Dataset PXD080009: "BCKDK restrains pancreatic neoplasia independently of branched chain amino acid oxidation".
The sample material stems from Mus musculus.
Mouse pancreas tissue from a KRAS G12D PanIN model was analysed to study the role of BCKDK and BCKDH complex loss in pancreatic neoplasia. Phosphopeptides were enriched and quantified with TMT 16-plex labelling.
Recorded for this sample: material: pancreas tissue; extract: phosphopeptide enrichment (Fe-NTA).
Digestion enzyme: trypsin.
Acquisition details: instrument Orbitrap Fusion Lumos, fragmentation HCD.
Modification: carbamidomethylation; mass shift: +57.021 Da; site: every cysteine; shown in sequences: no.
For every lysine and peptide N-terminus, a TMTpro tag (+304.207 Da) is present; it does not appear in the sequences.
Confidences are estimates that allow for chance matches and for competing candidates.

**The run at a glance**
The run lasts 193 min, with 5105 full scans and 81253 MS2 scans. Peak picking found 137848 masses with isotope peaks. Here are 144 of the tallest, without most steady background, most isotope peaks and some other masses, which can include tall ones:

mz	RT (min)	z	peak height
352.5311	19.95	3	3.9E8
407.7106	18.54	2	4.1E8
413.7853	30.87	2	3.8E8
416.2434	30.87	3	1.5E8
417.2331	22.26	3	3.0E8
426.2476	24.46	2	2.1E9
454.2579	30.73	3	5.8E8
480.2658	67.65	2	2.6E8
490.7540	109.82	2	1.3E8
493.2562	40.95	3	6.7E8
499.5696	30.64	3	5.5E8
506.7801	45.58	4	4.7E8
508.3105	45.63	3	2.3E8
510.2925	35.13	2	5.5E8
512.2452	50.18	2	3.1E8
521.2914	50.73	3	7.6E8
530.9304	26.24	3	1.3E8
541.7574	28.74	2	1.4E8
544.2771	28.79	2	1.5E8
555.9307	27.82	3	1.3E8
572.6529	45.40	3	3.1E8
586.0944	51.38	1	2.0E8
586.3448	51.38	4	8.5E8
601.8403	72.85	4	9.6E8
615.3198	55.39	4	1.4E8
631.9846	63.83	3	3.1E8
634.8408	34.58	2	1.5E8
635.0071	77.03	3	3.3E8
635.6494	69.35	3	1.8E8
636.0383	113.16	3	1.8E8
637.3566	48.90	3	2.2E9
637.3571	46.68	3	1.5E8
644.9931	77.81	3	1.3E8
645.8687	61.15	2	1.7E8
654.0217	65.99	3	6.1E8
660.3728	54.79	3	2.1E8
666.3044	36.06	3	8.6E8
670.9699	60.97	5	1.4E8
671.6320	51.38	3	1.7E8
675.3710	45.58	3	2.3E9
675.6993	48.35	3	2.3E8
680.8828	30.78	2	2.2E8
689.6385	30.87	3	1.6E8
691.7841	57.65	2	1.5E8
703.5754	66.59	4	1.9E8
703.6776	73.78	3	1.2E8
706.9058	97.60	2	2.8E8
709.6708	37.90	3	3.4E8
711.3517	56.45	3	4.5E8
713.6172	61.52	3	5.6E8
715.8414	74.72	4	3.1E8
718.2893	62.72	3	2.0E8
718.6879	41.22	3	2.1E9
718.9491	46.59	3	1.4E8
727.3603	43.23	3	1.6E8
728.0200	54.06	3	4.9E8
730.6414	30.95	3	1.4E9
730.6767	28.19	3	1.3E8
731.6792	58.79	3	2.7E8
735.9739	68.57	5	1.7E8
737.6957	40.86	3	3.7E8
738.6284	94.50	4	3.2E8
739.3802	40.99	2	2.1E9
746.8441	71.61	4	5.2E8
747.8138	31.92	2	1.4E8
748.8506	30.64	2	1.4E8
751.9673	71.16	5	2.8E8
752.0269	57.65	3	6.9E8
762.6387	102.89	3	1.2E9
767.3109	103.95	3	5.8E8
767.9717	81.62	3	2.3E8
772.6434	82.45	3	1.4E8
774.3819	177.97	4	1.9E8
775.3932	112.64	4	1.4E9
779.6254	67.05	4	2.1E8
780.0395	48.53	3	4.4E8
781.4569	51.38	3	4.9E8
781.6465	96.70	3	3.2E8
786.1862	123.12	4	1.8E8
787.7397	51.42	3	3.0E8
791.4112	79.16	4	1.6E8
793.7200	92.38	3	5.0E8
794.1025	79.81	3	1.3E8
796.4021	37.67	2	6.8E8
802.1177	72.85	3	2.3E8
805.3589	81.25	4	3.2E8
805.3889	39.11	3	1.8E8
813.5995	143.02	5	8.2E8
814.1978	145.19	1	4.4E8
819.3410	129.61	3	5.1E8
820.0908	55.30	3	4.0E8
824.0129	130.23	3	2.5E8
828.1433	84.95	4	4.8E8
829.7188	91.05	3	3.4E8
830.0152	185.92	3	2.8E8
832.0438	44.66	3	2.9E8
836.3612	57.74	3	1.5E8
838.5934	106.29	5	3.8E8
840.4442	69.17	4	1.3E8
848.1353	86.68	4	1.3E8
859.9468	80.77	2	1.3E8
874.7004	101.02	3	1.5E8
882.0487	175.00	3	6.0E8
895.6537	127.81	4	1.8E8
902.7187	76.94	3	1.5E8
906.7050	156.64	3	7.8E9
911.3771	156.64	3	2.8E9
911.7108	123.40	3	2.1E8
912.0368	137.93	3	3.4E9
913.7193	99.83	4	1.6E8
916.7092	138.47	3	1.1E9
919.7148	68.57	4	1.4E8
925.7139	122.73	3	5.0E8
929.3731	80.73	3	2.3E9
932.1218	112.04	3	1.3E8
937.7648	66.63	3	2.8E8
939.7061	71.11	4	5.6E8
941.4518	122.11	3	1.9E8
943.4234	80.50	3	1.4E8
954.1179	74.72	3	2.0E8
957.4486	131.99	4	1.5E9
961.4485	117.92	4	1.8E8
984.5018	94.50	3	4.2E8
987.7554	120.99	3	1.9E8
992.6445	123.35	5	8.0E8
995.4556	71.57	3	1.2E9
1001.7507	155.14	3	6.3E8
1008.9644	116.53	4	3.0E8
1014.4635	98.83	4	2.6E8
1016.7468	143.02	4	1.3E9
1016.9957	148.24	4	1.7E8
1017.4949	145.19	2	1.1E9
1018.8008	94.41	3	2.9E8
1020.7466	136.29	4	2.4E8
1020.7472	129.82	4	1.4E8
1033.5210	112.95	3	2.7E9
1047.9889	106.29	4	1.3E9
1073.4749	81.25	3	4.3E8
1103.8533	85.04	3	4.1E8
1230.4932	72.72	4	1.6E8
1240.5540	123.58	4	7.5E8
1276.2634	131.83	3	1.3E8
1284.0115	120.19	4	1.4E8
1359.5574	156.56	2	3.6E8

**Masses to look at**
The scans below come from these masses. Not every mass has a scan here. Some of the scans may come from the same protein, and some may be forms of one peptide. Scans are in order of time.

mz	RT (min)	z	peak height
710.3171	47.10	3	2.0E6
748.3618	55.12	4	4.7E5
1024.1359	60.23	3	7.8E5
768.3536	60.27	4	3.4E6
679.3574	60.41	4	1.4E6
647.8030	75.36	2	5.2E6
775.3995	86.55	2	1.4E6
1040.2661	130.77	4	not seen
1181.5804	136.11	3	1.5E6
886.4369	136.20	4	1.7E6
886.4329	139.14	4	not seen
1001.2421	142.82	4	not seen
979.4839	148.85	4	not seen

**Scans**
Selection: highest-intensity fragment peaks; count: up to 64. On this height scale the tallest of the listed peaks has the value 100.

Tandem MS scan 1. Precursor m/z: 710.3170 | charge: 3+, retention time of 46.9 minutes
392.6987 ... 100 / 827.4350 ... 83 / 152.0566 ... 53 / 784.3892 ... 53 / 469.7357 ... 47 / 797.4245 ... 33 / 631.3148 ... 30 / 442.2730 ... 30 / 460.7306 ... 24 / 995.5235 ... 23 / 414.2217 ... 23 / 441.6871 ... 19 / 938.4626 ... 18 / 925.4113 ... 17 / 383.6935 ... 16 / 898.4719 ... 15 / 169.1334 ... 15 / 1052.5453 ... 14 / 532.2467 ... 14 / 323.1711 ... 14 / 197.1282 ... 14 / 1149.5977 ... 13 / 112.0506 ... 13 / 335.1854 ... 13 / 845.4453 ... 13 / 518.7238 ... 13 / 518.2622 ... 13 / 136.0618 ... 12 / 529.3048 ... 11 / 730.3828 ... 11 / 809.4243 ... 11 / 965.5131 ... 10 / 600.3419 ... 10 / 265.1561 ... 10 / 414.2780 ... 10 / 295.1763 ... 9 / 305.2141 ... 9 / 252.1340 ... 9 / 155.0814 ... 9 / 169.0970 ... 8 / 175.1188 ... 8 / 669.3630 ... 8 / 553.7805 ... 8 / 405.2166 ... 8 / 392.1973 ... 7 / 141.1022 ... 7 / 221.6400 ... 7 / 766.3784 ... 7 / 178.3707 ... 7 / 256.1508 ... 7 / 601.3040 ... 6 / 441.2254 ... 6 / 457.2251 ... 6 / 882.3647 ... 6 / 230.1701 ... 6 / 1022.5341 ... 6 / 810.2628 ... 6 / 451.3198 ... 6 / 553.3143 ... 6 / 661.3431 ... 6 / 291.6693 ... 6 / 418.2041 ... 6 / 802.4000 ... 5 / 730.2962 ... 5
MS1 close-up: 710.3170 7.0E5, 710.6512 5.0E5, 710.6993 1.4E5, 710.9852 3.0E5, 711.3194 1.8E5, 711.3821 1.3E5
Assignment: HSAS[Phospho]DPGPAPVVNS[Phospho]SSR [40%]; HSAS[Phospho]DPGPAPVVNSS[Phospho]SR [30%]; HSAS[Phospho]DPGPAPVVNSSS[Phospho]R [25%]
These differ only in where the modification sits.
Fragment matches, assuming the first: internal PA-CO 141.1022, internal PG 155.0814, internal PA 169.0970, internal PV-CO 169.1334, y1 175.1188, internal PV 197.1282, b1²⁺ 221.6400, internal PGP 252.1340, b2-H2O²⁺ 256.1508, b2²⁺ 265.1561, b3-H2O²⁺ 291.6693, cleaved tag 305.2141, internal PGPA 323.1711, b4-H3PO4²⁺ 335.1854, b5-H3PO4²⁺ 392.6987, y8-H3PO4²⁺ 414.2217, a1 414.2780, y4-H3PO4 418.2041, b6-H3PO4²⁺ 441.2254, b5²⁺ 441.6871, b1 442.2730, b7-H3PO4²⁺ 469.7357, b8-H3PO4²⁺ 518.2622, b7²⁺ 518.7238, b2 529.3048, y5-H3PO4 532.2467, b9-H3PO4²⁺ 553.7805, b3 600.3419, y6-H3PO4 631.3148, b4-H3PO4 669.3630, y7-H3PO4 730.3828, b5-H3PO4 784.3892, y8-H3PO4 827.4350, b5 882.3647, y9-H3PO4 898.4719, y8 925.4113, b7-H3PO4 938.4626, y10-H3PO4 995.5235, y11-H3PO4 1052.5453, y12-H3PO4 1149.5977

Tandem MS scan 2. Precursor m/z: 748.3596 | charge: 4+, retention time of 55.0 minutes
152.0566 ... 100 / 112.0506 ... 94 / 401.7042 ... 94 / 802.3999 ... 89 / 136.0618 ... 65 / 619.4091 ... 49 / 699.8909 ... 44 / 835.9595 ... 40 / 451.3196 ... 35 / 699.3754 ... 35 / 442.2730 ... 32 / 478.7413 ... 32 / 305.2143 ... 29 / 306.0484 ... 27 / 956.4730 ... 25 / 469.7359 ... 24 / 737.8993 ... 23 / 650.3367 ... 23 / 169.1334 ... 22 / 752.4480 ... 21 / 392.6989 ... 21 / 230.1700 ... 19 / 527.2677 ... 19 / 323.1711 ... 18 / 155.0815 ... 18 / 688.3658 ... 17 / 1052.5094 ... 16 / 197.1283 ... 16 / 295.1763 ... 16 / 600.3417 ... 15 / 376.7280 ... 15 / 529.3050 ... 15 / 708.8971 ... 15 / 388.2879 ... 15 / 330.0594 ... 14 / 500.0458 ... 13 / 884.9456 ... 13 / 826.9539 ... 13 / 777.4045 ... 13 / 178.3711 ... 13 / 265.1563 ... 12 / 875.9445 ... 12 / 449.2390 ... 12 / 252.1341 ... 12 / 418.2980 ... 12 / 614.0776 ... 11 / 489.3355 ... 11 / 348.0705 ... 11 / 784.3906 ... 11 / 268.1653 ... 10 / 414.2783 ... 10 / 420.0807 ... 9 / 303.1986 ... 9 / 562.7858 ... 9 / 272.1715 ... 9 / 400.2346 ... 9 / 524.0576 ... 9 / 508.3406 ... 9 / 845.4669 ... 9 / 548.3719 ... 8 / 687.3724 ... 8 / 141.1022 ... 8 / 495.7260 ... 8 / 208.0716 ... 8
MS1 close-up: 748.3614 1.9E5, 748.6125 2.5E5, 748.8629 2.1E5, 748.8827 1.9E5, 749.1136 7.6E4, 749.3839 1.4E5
Assignment: HSASDPGPAPVVNSSS[Phospho]RSSS[Phospho]PAK [15%]; HSASDPGPAPVVNS[Phospho]SSRSSS[Phospho]PAK [10%]; HSASDPGPAPVVNSS[Phospho]SRSSS[Phospho]PAK [10%]; HSASDPGPAPVVNSSSRS[Phospho]SS[Phospho]PAK [10%]; none of these [55%]
These differ only in where the modification sits.
Fragment matches, assuming the first: internal PGP 252.1341, b2²⁺ 265.1563, internal APV 268.1653, cleaved tag 305.2143, internal PGPA 323.1711, b5-H2O²⁺ 392.6989, b5²⁺ 401.7042, a1 414.2783, b1 442.2730, y1 451.3196, b7-H2O²⁺ 469.7359, b7²⁺ 478.7413, b8²⁺ 527.2677, b2 529.3050, b9²⁺ 562.7858, b3 600.3417, y3 619.4091, b4 687.3724, b5-H2O 784.3906, b5 802.3999, y14-H3PO4²⁺ 884.9456, b7 956.4730

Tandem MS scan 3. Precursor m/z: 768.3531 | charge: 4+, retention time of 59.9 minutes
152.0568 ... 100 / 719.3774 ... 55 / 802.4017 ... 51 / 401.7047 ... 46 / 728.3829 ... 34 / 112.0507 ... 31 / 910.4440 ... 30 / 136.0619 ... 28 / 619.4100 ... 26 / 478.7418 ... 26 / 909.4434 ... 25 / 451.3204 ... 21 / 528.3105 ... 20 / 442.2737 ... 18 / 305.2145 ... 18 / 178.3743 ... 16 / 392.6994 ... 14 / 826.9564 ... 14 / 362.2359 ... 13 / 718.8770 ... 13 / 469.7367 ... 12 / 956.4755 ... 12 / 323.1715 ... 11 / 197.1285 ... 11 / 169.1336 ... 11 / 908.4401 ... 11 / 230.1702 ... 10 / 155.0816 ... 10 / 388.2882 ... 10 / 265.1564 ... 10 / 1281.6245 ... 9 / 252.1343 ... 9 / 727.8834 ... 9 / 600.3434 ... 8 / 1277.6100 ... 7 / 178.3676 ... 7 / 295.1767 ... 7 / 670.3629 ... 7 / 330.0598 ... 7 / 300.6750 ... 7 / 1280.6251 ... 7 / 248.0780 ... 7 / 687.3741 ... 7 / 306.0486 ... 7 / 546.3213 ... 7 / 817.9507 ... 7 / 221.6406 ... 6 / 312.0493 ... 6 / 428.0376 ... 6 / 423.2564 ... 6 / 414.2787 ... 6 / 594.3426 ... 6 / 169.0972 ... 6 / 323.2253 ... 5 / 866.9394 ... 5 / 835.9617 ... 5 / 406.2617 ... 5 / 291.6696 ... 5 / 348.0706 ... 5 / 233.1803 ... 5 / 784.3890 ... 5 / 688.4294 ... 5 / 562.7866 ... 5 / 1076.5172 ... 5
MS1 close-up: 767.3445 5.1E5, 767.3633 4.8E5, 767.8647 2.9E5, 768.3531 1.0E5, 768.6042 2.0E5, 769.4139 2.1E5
Assignment: HSASDPGPAPVVNSSSRS[Phospho]S[Phospho]S[Phospho]PAK [10%]; HSASDPGPAPVVNSSS[Phospho]RSS[Phospho]S[Phospho]PAK [10%]; HSASDPGPAPVVNSS[Phospho]SRSS[Phospho]S[Phospho]PAK [10%]; HSASDPGPAPVVNS[Phospho]SSRSS[Phospho]S[Phospho]PAK [10%]; none of these [60%]
These differ only in where the modification sits.
Fragment matches, assuming the first: b1²⁺ 221.6406, internal PGP 252.1343, b2²⁺ 265.1564, b3-H2O²⁺ 291.6696, b3²⁺ 300.6750, cleaved tag 305.2145, internal PGPA 323.1715, b5-H2O²⁺ 392.6994, b5²⁺ 401.7047, a1 414.2787, b1 442.2737, y1 451.3204, b7-H2O²⁺ 469.7367, b7²⁺ 478.7418, b9²⁺ 562.7866, b3 600.3434, y3 619.4100, b4 687.3741, y4-H3PO4 688.4294, b5-H2O 784.3890, b5 802.4017, b7 956.4755

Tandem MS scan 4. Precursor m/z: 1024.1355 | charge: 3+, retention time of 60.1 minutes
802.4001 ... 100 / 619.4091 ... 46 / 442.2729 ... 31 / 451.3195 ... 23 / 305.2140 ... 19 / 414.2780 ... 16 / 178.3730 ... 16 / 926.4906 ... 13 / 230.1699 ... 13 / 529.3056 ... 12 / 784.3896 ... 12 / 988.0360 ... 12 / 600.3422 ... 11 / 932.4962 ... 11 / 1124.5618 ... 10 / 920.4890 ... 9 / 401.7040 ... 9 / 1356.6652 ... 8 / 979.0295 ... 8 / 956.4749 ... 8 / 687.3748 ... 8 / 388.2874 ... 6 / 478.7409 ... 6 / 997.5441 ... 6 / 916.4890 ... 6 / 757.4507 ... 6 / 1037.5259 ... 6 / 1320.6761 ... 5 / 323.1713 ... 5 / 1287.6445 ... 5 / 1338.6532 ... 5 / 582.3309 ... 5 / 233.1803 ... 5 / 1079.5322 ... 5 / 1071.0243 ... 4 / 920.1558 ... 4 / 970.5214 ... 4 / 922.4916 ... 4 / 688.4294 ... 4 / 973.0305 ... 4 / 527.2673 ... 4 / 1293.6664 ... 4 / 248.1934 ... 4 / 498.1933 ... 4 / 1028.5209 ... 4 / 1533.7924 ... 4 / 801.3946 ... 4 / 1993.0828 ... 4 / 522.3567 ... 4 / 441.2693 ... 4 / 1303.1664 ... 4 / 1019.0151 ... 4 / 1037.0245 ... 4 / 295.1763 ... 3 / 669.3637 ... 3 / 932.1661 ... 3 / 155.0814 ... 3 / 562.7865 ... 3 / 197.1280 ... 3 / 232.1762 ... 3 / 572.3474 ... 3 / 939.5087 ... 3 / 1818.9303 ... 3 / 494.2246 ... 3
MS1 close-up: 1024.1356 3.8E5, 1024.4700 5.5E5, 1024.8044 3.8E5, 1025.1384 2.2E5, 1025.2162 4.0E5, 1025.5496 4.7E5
Assignment: HSASDPGPAPVVNSS[Phospho]S[Phospho]RSSS[Phospho]PAK [10%]; HSASDPGPAPVVNSS[Phospho]SRSS[Phospho]S[Phospho]PAK [10%]; HSASDPGPAPVVNSS[Phospho]SRS[Phospho]SS[Phospho]PAK [10%]; HSASDPGPAPVVNSSSRS[Phospho]S[Phospho]S[Phospho]PAK [10%]; none of these [60%]
These differ only in where the modification sits.
Fragment matches, assuming the first: internal PG 155.0814, internal PV 197.1280, cleaved tag 305.2140, internal PGPA 323.1713, b5²⁺ 401.7040, a1 414.2780, b1 442.2729, y1 451.3195, b7²⁺ 478.7409, y2 522.3567, b8²⁺ 527.2673, b2 529.3056, b9²⁺ 562.7865, a3 572.3474, b3-H2O 582.3309, b3 600.3422, y3 619.4091, b4-H2O 669.3637, b4 687.3748, y4-H3PO4 688.4294, b5-H2O 784.3896, b5 802.4001, b7 956.4749, b9 1124.5618, b11 1320.6761, b13 1533.7924

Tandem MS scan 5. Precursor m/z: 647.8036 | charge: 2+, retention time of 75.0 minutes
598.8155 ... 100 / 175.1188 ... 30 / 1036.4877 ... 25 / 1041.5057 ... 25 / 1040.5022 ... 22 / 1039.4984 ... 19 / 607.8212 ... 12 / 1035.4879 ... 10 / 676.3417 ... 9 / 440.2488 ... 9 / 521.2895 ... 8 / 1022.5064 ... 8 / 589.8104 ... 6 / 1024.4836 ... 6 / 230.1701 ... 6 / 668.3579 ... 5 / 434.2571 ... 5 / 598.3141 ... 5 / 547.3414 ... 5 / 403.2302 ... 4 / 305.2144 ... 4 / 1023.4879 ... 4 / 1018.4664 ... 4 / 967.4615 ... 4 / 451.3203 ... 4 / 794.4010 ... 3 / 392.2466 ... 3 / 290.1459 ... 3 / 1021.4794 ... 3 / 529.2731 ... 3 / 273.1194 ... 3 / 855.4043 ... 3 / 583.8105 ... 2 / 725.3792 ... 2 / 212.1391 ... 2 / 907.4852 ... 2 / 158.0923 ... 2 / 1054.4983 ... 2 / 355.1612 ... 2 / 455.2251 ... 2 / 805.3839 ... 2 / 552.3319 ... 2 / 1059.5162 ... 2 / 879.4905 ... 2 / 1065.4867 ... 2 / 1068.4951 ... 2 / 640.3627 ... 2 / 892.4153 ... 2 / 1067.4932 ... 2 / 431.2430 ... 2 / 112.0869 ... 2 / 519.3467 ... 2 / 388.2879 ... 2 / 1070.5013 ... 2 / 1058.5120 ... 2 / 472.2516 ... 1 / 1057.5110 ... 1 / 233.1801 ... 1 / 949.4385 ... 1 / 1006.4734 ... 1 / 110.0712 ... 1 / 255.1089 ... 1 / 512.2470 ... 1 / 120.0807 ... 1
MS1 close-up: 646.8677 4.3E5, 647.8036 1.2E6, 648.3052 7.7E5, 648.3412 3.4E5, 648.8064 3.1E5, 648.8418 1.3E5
Assignment: SEFGS[Phospho]LDR [99%]
Fragment matches: Imm-R-NH3 112.0869, Imm-F 120.0807, y1-NH3 158.0923, y1 175.1188, y2-NH3 273.1194, y2 290.1459, cleaved tag 305.2144, b1 392.2466, y3 403.2302, y4-H3PO4 472.2516, b2 521.2895, y5-H3PO4 529.2731, precursor-H3PO4²⁺ 598.8155, a3 640.3627, b3 668.3579, y6-H3PO4 676.3417, b4 725.3792, b5-H3PO4 794.4010, y7-H3PO4 805.3839, b6-H3PO4 907.4852, b7-H3PO4 1022.5064

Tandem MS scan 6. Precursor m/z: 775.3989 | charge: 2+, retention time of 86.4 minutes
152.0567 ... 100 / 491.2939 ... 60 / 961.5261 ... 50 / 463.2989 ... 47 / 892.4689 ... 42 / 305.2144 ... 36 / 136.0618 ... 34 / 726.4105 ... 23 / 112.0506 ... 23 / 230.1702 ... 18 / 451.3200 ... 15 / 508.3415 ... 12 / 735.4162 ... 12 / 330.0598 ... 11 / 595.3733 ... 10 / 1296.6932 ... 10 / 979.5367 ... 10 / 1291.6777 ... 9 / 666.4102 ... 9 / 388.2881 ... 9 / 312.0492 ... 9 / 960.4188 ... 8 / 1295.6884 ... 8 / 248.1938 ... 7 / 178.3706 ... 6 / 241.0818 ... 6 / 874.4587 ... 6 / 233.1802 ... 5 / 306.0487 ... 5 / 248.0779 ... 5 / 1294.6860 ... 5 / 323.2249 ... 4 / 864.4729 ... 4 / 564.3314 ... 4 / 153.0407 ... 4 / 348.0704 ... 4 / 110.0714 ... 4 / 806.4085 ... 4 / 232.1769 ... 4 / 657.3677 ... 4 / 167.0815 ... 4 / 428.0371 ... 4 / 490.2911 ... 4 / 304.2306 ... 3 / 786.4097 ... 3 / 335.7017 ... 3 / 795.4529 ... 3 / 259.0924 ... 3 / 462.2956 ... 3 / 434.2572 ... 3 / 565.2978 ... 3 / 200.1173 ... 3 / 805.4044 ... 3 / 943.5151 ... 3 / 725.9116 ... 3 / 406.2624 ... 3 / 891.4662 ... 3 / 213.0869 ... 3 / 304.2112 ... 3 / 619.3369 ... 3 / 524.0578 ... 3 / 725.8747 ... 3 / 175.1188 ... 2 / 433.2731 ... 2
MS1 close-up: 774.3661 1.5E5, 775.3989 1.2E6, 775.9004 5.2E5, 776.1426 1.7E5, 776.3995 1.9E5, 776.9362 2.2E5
Assignment: WPS[Phospho]EASGK [99%]
Fragment matches: cleaved tag 305.2144, y1 451.3200, a1 463.2989, b1 491.2939, y2 508.3415, y3 595.3733, b3-H3PO4 657.3677, y4 666.4102, precursor-H3PO4²⁺ 726.4105, b4-H3PO4 786.4097, y5 795.4529, y6-H3PO4 864.4729, y7-H3PO4 961.5261

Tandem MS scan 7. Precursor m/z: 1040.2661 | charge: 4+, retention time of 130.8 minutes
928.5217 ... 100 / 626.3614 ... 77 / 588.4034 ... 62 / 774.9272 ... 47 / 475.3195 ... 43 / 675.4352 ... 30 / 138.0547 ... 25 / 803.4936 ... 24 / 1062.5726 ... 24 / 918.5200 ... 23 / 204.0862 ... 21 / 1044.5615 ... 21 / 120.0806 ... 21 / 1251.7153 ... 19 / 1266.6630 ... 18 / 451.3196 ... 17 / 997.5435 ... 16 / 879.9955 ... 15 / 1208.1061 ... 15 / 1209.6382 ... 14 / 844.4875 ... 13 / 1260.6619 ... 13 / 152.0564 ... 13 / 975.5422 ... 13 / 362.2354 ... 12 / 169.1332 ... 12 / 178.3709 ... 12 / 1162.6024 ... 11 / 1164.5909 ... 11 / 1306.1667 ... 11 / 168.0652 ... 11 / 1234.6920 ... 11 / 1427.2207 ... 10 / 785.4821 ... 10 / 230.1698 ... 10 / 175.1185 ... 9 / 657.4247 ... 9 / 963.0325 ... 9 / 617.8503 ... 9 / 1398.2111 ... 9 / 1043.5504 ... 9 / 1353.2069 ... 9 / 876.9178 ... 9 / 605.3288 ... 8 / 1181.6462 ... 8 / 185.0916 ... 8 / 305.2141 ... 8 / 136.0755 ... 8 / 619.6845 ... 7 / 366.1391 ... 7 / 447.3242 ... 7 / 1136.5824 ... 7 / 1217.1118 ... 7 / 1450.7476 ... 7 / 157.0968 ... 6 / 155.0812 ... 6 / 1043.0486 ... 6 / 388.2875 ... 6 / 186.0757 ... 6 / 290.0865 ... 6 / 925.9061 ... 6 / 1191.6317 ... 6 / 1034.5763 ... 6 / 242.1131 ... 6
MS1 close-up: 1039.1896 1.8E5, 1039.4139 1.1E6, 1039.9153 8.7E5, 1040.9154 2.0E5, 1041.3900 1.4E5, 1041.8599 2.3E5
Assignment: GLLSQNGSFGPSPVSGGECS[Phospho]PPLPAEPPGRPLSATLSR [90%]
Fragment matches: Imm-F 120.0806, internal GP 155.0812, internal PS-CO 157.0968, y1 175.1185, internal PS 185.0916, internal GPS 242.1131, cleaved tag 305.2141, b1 362.2354, a2 447.3242, b2 475.3195, b3 588.4034, internal PPLPAE 605.3288, y12-NH3²⁺ 617.8503, y12²⁺ 626.3614, b4-H2O 657.4247, b4 675.4352, y15²⁺ 774.9272, b5-H2O 785.4821, b5 803.4936, y8 844.4875, y17²⁺ 879.9955, y18²⁺ 928.5217, y19-H3PO4²⁺ 963.0325, y20-H3PO4²⁺ 1043.0486, y20-H3PO4²⁺+i 1043.5504, b8-NH3 1044.5615, y23-H3PO4²⁺ 1164.5909, b9-NH3 1191.6317, y24-H3PO4²⁺ 1208.1061, y12-NH3 1234.6920, y12 1251.7153, y26-H3PO4²⁺ 1306.1667, y28-H3PO4²⁺ 1398.2111

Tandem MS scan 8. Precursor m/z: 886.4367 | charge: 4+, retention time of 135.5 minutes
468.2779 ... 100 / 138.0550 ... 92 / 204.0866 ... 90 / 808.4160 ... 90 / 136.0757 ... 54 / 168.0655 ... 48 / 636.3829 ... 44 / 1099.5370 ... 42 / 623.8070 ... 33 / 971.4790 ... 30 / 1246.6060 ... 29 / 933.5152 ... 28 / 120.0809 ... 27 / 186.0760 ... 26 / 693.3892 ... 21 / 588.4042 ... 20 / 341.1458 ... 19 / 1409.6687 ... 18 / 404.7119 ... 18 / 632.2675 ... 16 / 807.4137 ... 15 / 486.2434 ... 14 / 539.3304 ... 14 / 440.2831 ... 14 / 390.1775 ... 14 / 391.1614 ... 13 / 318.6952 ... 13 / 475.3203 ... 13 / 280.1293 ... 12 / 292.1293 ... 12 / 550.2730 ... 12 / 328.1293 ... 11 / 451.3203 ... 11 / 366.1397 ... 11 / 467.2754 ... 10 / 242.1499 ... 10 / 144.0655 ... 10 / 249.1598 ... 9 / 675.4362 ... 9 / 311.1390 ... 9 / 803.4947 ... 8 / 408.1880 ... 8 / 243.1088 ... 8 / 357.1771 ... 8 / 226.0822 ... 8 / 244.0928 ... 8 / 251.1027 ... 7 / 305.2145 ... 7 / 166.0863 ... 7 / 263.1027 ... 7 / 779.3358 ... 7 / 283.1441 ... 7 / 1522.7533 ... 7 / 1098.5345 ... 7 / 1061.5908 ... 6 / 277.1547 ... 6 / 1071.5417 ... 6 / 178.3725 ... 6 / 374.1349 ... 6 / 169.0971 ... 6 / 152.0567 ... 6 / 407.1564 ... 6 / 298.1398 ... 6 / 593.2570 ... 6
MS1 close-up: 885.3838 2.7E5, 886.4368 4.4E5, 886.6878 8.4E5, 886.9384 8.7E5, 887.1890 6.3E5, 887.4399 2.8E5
Assignment: GLLSQNGSFGPS[Phospho]PVSGGECSPPLPAEPPGRPL [40%]; GLLSQNGSFGPSPVSGGECS[Phospho]PPLPAEPPGRPL [40%]; GLLSQNGSFGPSPVS[Phospho]GGECSPPLPAEPPGRPL [5%]
These differ only in where the modification sits.
Fragment matches, assuming the first: Imm-F 120.0809, cleaved tag 305.2145, y6²⁺ 318.6952, b2 475.3203, y5 539.3304, b3 588.4042, y6 636.3829, b4 675.4362, b5 803.4947, y9 933.5152, b8 1061.5908

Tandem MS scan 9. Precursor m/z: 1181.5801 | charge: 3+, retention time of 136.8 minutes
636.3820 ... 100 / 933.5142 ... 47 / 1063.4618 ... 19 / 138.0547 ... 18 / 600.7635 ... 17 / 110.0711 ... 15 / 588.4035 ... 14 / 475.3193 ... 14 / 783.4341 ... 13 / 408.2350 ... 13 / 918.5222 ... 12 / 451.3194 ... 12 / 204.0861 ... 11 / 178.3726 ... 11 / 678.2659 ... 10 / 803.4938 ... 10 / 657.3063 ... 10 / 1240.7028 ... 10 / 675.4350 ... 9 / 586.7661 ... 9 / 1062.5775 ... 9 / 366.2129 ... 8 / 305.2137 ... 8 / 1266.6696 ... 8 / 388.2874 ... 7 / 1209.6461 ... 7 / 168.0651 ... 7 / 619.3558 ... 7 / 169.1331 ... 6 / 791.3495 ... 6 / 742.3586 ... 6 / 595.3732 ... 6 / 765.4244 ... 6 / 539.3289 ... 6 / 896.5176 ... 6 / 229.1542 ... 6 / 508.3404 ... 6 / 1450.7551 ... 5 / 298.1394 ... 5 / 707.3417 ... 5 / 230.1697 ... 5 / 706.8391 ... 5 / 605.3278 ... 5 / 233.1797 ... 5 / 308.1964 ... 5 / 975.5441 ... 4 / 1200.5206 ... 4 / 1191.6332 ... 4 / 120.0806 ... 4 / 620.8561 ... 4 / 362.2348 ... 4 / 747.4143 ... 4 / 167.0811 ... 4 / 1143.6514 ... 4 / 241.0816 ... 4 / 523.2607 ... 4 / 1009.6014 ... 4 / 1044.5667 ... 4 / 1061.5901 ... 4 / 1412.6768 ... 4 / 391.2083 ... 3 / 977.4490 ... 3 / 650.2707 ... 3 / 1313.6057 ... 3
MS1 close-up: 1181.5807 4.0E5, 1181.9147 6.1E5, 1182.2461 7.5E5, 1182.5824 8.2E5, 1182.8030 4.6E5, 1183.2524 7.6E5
Relative to scan 7, the neutral mass is about 615.32 Da lighter. Shared peaks include that scan's b1, b2, b3, b4 and b5. Shifted by that mass, divided by the ion's charge: that scan's y18²⁺ to 620.8561 (y12²⁺ here).
Assignment: GLLSQNGSFGPSPVSGGECS[Phospho]PPLPAEPPGRPL [50%]; GLLSQNGSFGPS[Phospho]PVSGGECSPPLPAEPPGRPL [30%]; GLLSQNGSFGPSPVS[Phospho]GGECSPPLPAEPPGRPL [10%]
These differ only in where the modification sits.
Fragment matches, assuming the first: Imm-F 120.0806, y2 229.1542, internal PAE 298.1394, cleaved tag 305.2137, internal PPL 308.1964, b1 362.2348, internal PPGR 408.2350, b2 475.3193, y5 539.3289, b3 588.4035, internal PPLPAE 605.3278, y6-NH3 619.3558, y12²⁺ 620.8561, y6 636.3820, b4 675.4350, y7-H2O 747.4143, y7 765.4244, b5 803.4938, y9 933.5142, b8-NH3 1044.5667, b8 1061.5901, y11 1143.6514, b9-NH3 1191.6332, y12 1240.7028, y26²⁺ 1313.6057

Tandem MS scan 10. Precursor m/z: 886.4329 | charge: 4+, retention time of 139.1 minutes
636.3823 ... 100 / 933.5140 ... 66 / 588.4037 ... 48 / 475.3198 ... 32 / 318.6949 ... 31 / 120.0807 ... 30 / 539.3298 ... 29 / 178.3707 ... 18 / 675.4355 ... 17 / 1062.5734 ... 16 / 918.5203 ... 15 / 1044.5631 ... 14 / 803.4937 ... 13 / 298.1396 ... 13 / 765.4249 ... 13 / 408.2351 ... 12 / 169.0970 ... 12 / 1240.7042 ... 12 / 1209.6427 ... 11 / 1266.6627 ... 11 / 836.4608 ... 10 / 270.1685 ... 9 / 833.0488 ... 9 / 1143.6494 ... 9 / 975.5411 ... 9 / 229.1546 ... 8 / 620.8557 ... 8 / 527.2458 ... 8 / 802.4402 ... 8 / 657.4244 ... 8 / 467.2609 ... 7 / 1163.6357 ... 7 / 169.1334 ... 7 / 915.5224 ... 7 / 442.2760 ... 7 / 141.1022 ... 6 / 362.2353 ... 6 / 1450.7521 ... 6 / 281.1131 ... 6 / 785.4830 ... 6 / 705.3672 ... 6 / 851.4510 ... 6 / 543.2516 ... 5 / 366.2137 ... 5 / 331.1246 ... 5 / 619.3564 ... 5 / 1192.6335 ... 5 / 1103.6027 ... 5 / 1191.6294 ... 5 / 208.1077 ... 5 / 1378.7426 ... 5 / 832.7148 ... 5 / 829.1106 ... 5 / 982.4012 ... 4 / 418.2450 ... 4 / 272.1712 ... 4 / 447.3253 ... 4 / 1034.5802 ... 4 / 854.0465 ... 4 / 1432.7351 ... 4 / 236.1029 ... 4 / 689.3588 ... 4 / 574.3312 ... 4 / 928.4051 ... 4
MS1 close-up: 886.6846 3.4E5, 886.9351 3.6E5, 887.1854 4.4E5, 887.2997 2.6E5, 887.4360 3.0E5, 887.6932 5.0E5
Against scan 7, the neutral mass is about 615.33 Da lighter. Shared peaks include that scan's b1, b2, b3, b4 and b5. Shifted by that mass, divided by the ion's charge: scan 7's y8 to 229.1546 (y2 here), y12 to 636.3823 (y6 here), y12²⁺ to 318.6949 (y6²⁺ here), y15²⁺ to 467.2609 (y9²⁺ here), y18²⁺ to 620.8557 (y12²⁺ here).
Assignment: GLLSQNGSFGPSPVSGGECS[Phospho]PPLPAEPPGRPL [55%]; GLLSQNGSFGPS[Phospho]PVSGGECSPPLPAEPPGRPL [20%]; GLLSQNGSFGPSPVS[Phospho]GGECSPPLPAEPPGRPL [10%]
These differ only in where the modification sits.
Fragment matches, assuming the first: Imm-F 120.0807, internal PA-CO 141.1022, internal PA 169.0970, y2 229.1546, y5²⁺ 270.1685, internal PAE 298.1396, y6²⁺ 318.6949, internal SGGE 331.1246, b1 362.2353, internal PPGR 408.2351, y4 442.2760, a2 447.3253, y9²⁺ 467.2609, b2 475.3198, internal PVSGGE 527.2458, y5 539.3298, b3 588.4037, y6-NH3 619.3564, y12²⁺ 620.8557, y6 636.3823, b4-H2O 657.4244, b4 675.4355, y7 765.4249, b5-H2O 785.4830, b5 803.4937, y8 836.4608, y9 933.5140, b8-NH3 1044.5631, y11 1143.6494, b9-NH3 1191.6294, b9-NH3+i 1192.6335, y12 1240.7042, b12-NH3 1432.7351

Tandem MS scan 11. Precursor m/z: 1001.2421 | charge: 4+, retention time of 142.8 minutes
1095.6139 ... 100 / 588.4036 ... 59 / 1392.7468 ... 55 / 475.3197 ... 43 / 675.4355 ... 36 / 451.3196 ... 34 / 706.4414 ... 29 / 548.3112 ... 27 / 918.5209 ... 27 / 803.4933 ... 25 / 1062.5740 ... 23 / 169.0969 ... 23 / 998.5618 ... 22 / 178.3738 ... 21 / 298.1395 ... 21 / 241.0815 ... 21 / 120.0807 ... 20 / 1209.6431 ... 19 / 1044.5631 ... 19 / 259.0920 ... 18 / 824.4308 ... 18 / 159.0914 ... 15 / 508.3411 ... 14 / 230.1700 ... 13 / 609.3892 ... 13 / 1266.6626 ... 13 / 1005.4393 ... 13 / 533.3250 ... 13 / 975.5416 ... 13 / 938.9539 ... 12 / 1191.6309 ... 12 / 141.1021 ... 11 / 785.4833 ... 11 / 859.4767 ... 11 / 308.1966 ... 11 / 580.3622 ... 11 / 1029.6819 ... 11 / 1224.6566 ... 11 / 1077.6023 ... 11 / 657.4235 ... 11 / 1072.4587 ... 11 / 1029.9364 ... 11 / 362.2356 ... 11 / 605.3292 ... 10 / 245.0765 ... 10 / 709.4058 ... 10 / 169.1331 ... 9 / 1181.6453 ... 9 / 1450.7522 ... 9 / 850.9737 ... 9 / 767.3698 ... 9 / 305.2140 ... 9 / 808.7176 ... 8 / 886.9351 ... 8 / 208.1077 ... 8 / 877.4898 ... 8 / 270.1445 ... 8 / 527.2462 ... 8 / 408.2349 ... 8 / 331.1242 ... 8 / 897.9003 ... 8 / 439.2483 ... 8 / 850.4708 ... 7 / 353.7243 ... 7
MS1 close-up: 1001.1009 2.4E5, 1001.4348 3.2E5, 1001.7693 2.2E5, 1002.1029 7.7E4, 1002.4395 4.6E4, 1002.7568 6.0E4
Compared with scan 7, this peptide measures about 156.10 Da lighter. Shared peaks include that scan's b1, b2, b3, b4 and b5. Shifted by that mass, divided by the ion's charge: that scan's y12 to 1095.6139 (y11 here), y12²⁺ to 548.3112 (y11²⁺ here), y18²⁺ to 850.4708 (y17²⁺ here).
Assignment: GLLSQNGSFGPS[Phospho]PVSGGECSPPLPAEPPGRPLSATLS [50%]; GLLSQNGSFGPSPVSGGECS[Phospho]PPLPAEPPGRPLSATLS [30%]; GLLSQNGSFGPSPVS[Phospho]GGECSPPLPAEPPGRPLSATLS [5%]; none of these [15%]
These differ only in where the modification sits.
Fragment matches, assuming the first: Imm-F 120.0807, internal PA-CO 141.1021, internal PA 169.0969, internal PAE 298.1395, cleaved tag 305.2140, internal PPL 308.1966, internal SGGE 331.1242, b1 362.2356, internal PPGR 408.2349, b2 475.3197, internal PVSGGE 527.2462, y11²⁺ 548.3112, b3 588.4036, internal PPLPAE 605.3292, b4-H2O 657.4235, b4 675.4355, b5-H2O 785.4833, b5 803.4933, y17²⁺ 850.4708, y17²⁺+i 850.9737, y10 998.5618, b8-NH3 1044.5631, y11-H2O 1077.6023, y11 1095.6139, b9-NH3 1191.6309, y12 1224.6566, y14 1392.7468

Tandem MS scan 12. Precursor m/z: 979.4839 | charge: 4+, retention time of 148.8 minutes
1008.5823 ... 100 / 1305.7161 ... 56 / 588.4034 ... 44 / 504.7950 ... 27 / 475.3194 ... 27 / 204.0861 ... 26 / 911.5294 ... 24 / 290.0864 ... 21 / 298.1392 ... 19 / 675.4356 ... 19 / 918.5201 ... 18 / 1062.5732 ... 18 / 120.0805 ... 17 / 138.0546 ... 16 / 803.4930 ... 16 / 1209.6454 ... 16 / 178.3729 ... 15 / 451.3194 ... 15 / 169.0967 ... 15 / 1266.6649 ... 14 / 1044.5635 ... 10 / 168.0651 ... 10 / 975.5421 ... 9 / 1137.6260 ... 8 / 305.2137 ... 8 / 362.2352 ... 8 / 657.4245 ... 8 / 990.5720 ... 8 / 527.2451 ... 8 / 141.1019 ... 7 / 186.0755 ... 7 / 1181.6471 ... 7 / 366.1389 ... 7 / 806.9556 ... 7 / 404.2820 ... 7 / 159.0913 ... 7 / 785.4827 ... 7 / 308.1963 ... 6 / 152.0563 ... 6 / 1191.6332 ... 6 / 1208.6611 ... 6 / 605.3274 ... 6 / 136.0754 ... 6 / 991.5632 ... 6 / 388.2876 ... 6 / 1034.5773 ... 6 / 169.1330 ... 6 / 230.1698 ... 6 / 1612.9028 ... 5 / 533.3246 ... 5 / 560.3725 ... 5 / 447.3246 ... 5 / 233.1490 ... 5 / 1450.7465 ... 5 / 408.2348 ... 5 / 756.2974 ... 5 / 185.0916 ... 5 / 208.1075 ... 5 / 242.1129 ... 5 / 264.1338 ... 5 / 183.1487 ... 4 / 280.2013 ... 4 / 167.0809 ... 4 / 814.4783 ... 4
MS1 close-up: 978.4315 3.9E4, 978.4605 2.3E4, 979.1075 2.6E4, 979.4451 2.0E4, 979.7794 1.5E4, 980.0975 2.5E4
Assignment: GLLSQNGSFGPS[Phospho]PVSGGECSPPLPAEPPGRPLSATL [45%]; GLLSQNGSFGPSPVSGGECS[Phospho]PPLPAEPPGRPLSATL [30%]; GLLSQNGSFGPSPVS[Phospho]GGECSPPLPAEPPGRPLSATL [10%]; none of these [15%]
These differ only in where the modification sits.
Fragment matches, assuming the first: Imm-F 120.0805, internal PA-CO 141.1019, internal SP-H2O 167.0809, internal PA 169.0967, internal SP 185.0916, y2 233.1490, internal PAE 298.1392, cleaved tag 305.2137, internal PPL 308.1963, b1 362.2352, internal PPGR 408.2348, a2 447.3246, b2 475.3194, y10²⁺ 504.7950, internal PVSGGE 527.2451, b3 588.4034, internal PPLPAE 605.3274, b4-H2O 657.4245, b4 675.4356, b5-H2O 785.4827, b5 803.4930, y16²⁺ 806.9556, y8 814.4783, y9 911.5294, y10-H2O 990.5720, y10-NH3 991.5632, y10 1008.5823, b8-NH3 1044.5635, y11 1137.6260, b9-NH3 1191.6332, b9 1208.6611, y13 1305.7161, y16 1612.9028

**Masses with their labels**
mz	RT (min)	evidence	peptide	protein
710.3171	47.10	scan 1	HSAS[Phospho]DPGPAPVVNS[Phospho]SSR (site uncertain)	Mia3
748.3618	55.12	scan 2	HSASDPGPAPVVNSSS[Phospho]RSSS[Phospho]PAK (only a guess)	Mia3, if the peptide is right
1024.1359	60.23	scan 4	HSASDPGPAPVVNSS[Phospho]S[Phospho]RSSS[Phospho]PAK (only a guess)	Mia3, if the peptide is right
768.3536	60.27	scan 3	HSASDPGPAPVVNSSSRS[Phospho]S[Phospho]S[Phospho]PAK (only a guess)	Mia3, if the peptide is right
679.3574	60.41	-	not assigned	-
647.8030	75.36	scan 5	SEFGS[Phospho]LDR	Mia3
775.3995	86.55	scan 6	WPS[Phospho]EASGK	Mia3
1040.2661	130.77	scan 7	GLLSQNGSFGPSPVSGGECS[Phospho]PPLPAEPPGRPLSATLSR	Mia3
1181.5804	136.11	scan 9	GLLSQNGSFGPSPVSGGECS[Phospho]PPLPAEPPGRPL (site uncertain)	Mia3
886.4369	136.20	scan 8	GLLSQNGSFGPS[Phospho]PVSGGECSPPLPAEPPGRPL (site uncertain)	Mia3
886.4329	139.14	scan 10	GLLSQNGSFGPSPVSGGECS[Phospho]PPLPAEPPGRPL (site uncertain)	Mia3
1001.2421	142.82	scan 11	GLLSQNGSFGPS[Phospho]PVSGGECSPPLPAEPPGRPLSATLS (site uncertain)	Mia3
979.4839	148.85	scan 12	GLLSQNGSFGPS[Phospho]PVSGGECSPPLPAEPPGRPLSATL (site uncertain)	Mia3

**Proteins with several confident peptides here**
- Scans 1, 5, 6, 7, 8, 9, 10, 11 and 12: 7 peptides of Transport and Golgi organization protein 1 homolog (Mia3, Q8BI84). These scans cover residues 1686-1723, 1729-1736 and 1743-1767 of its 1930 residues. Scans 2, 3 and 4 may belong here too.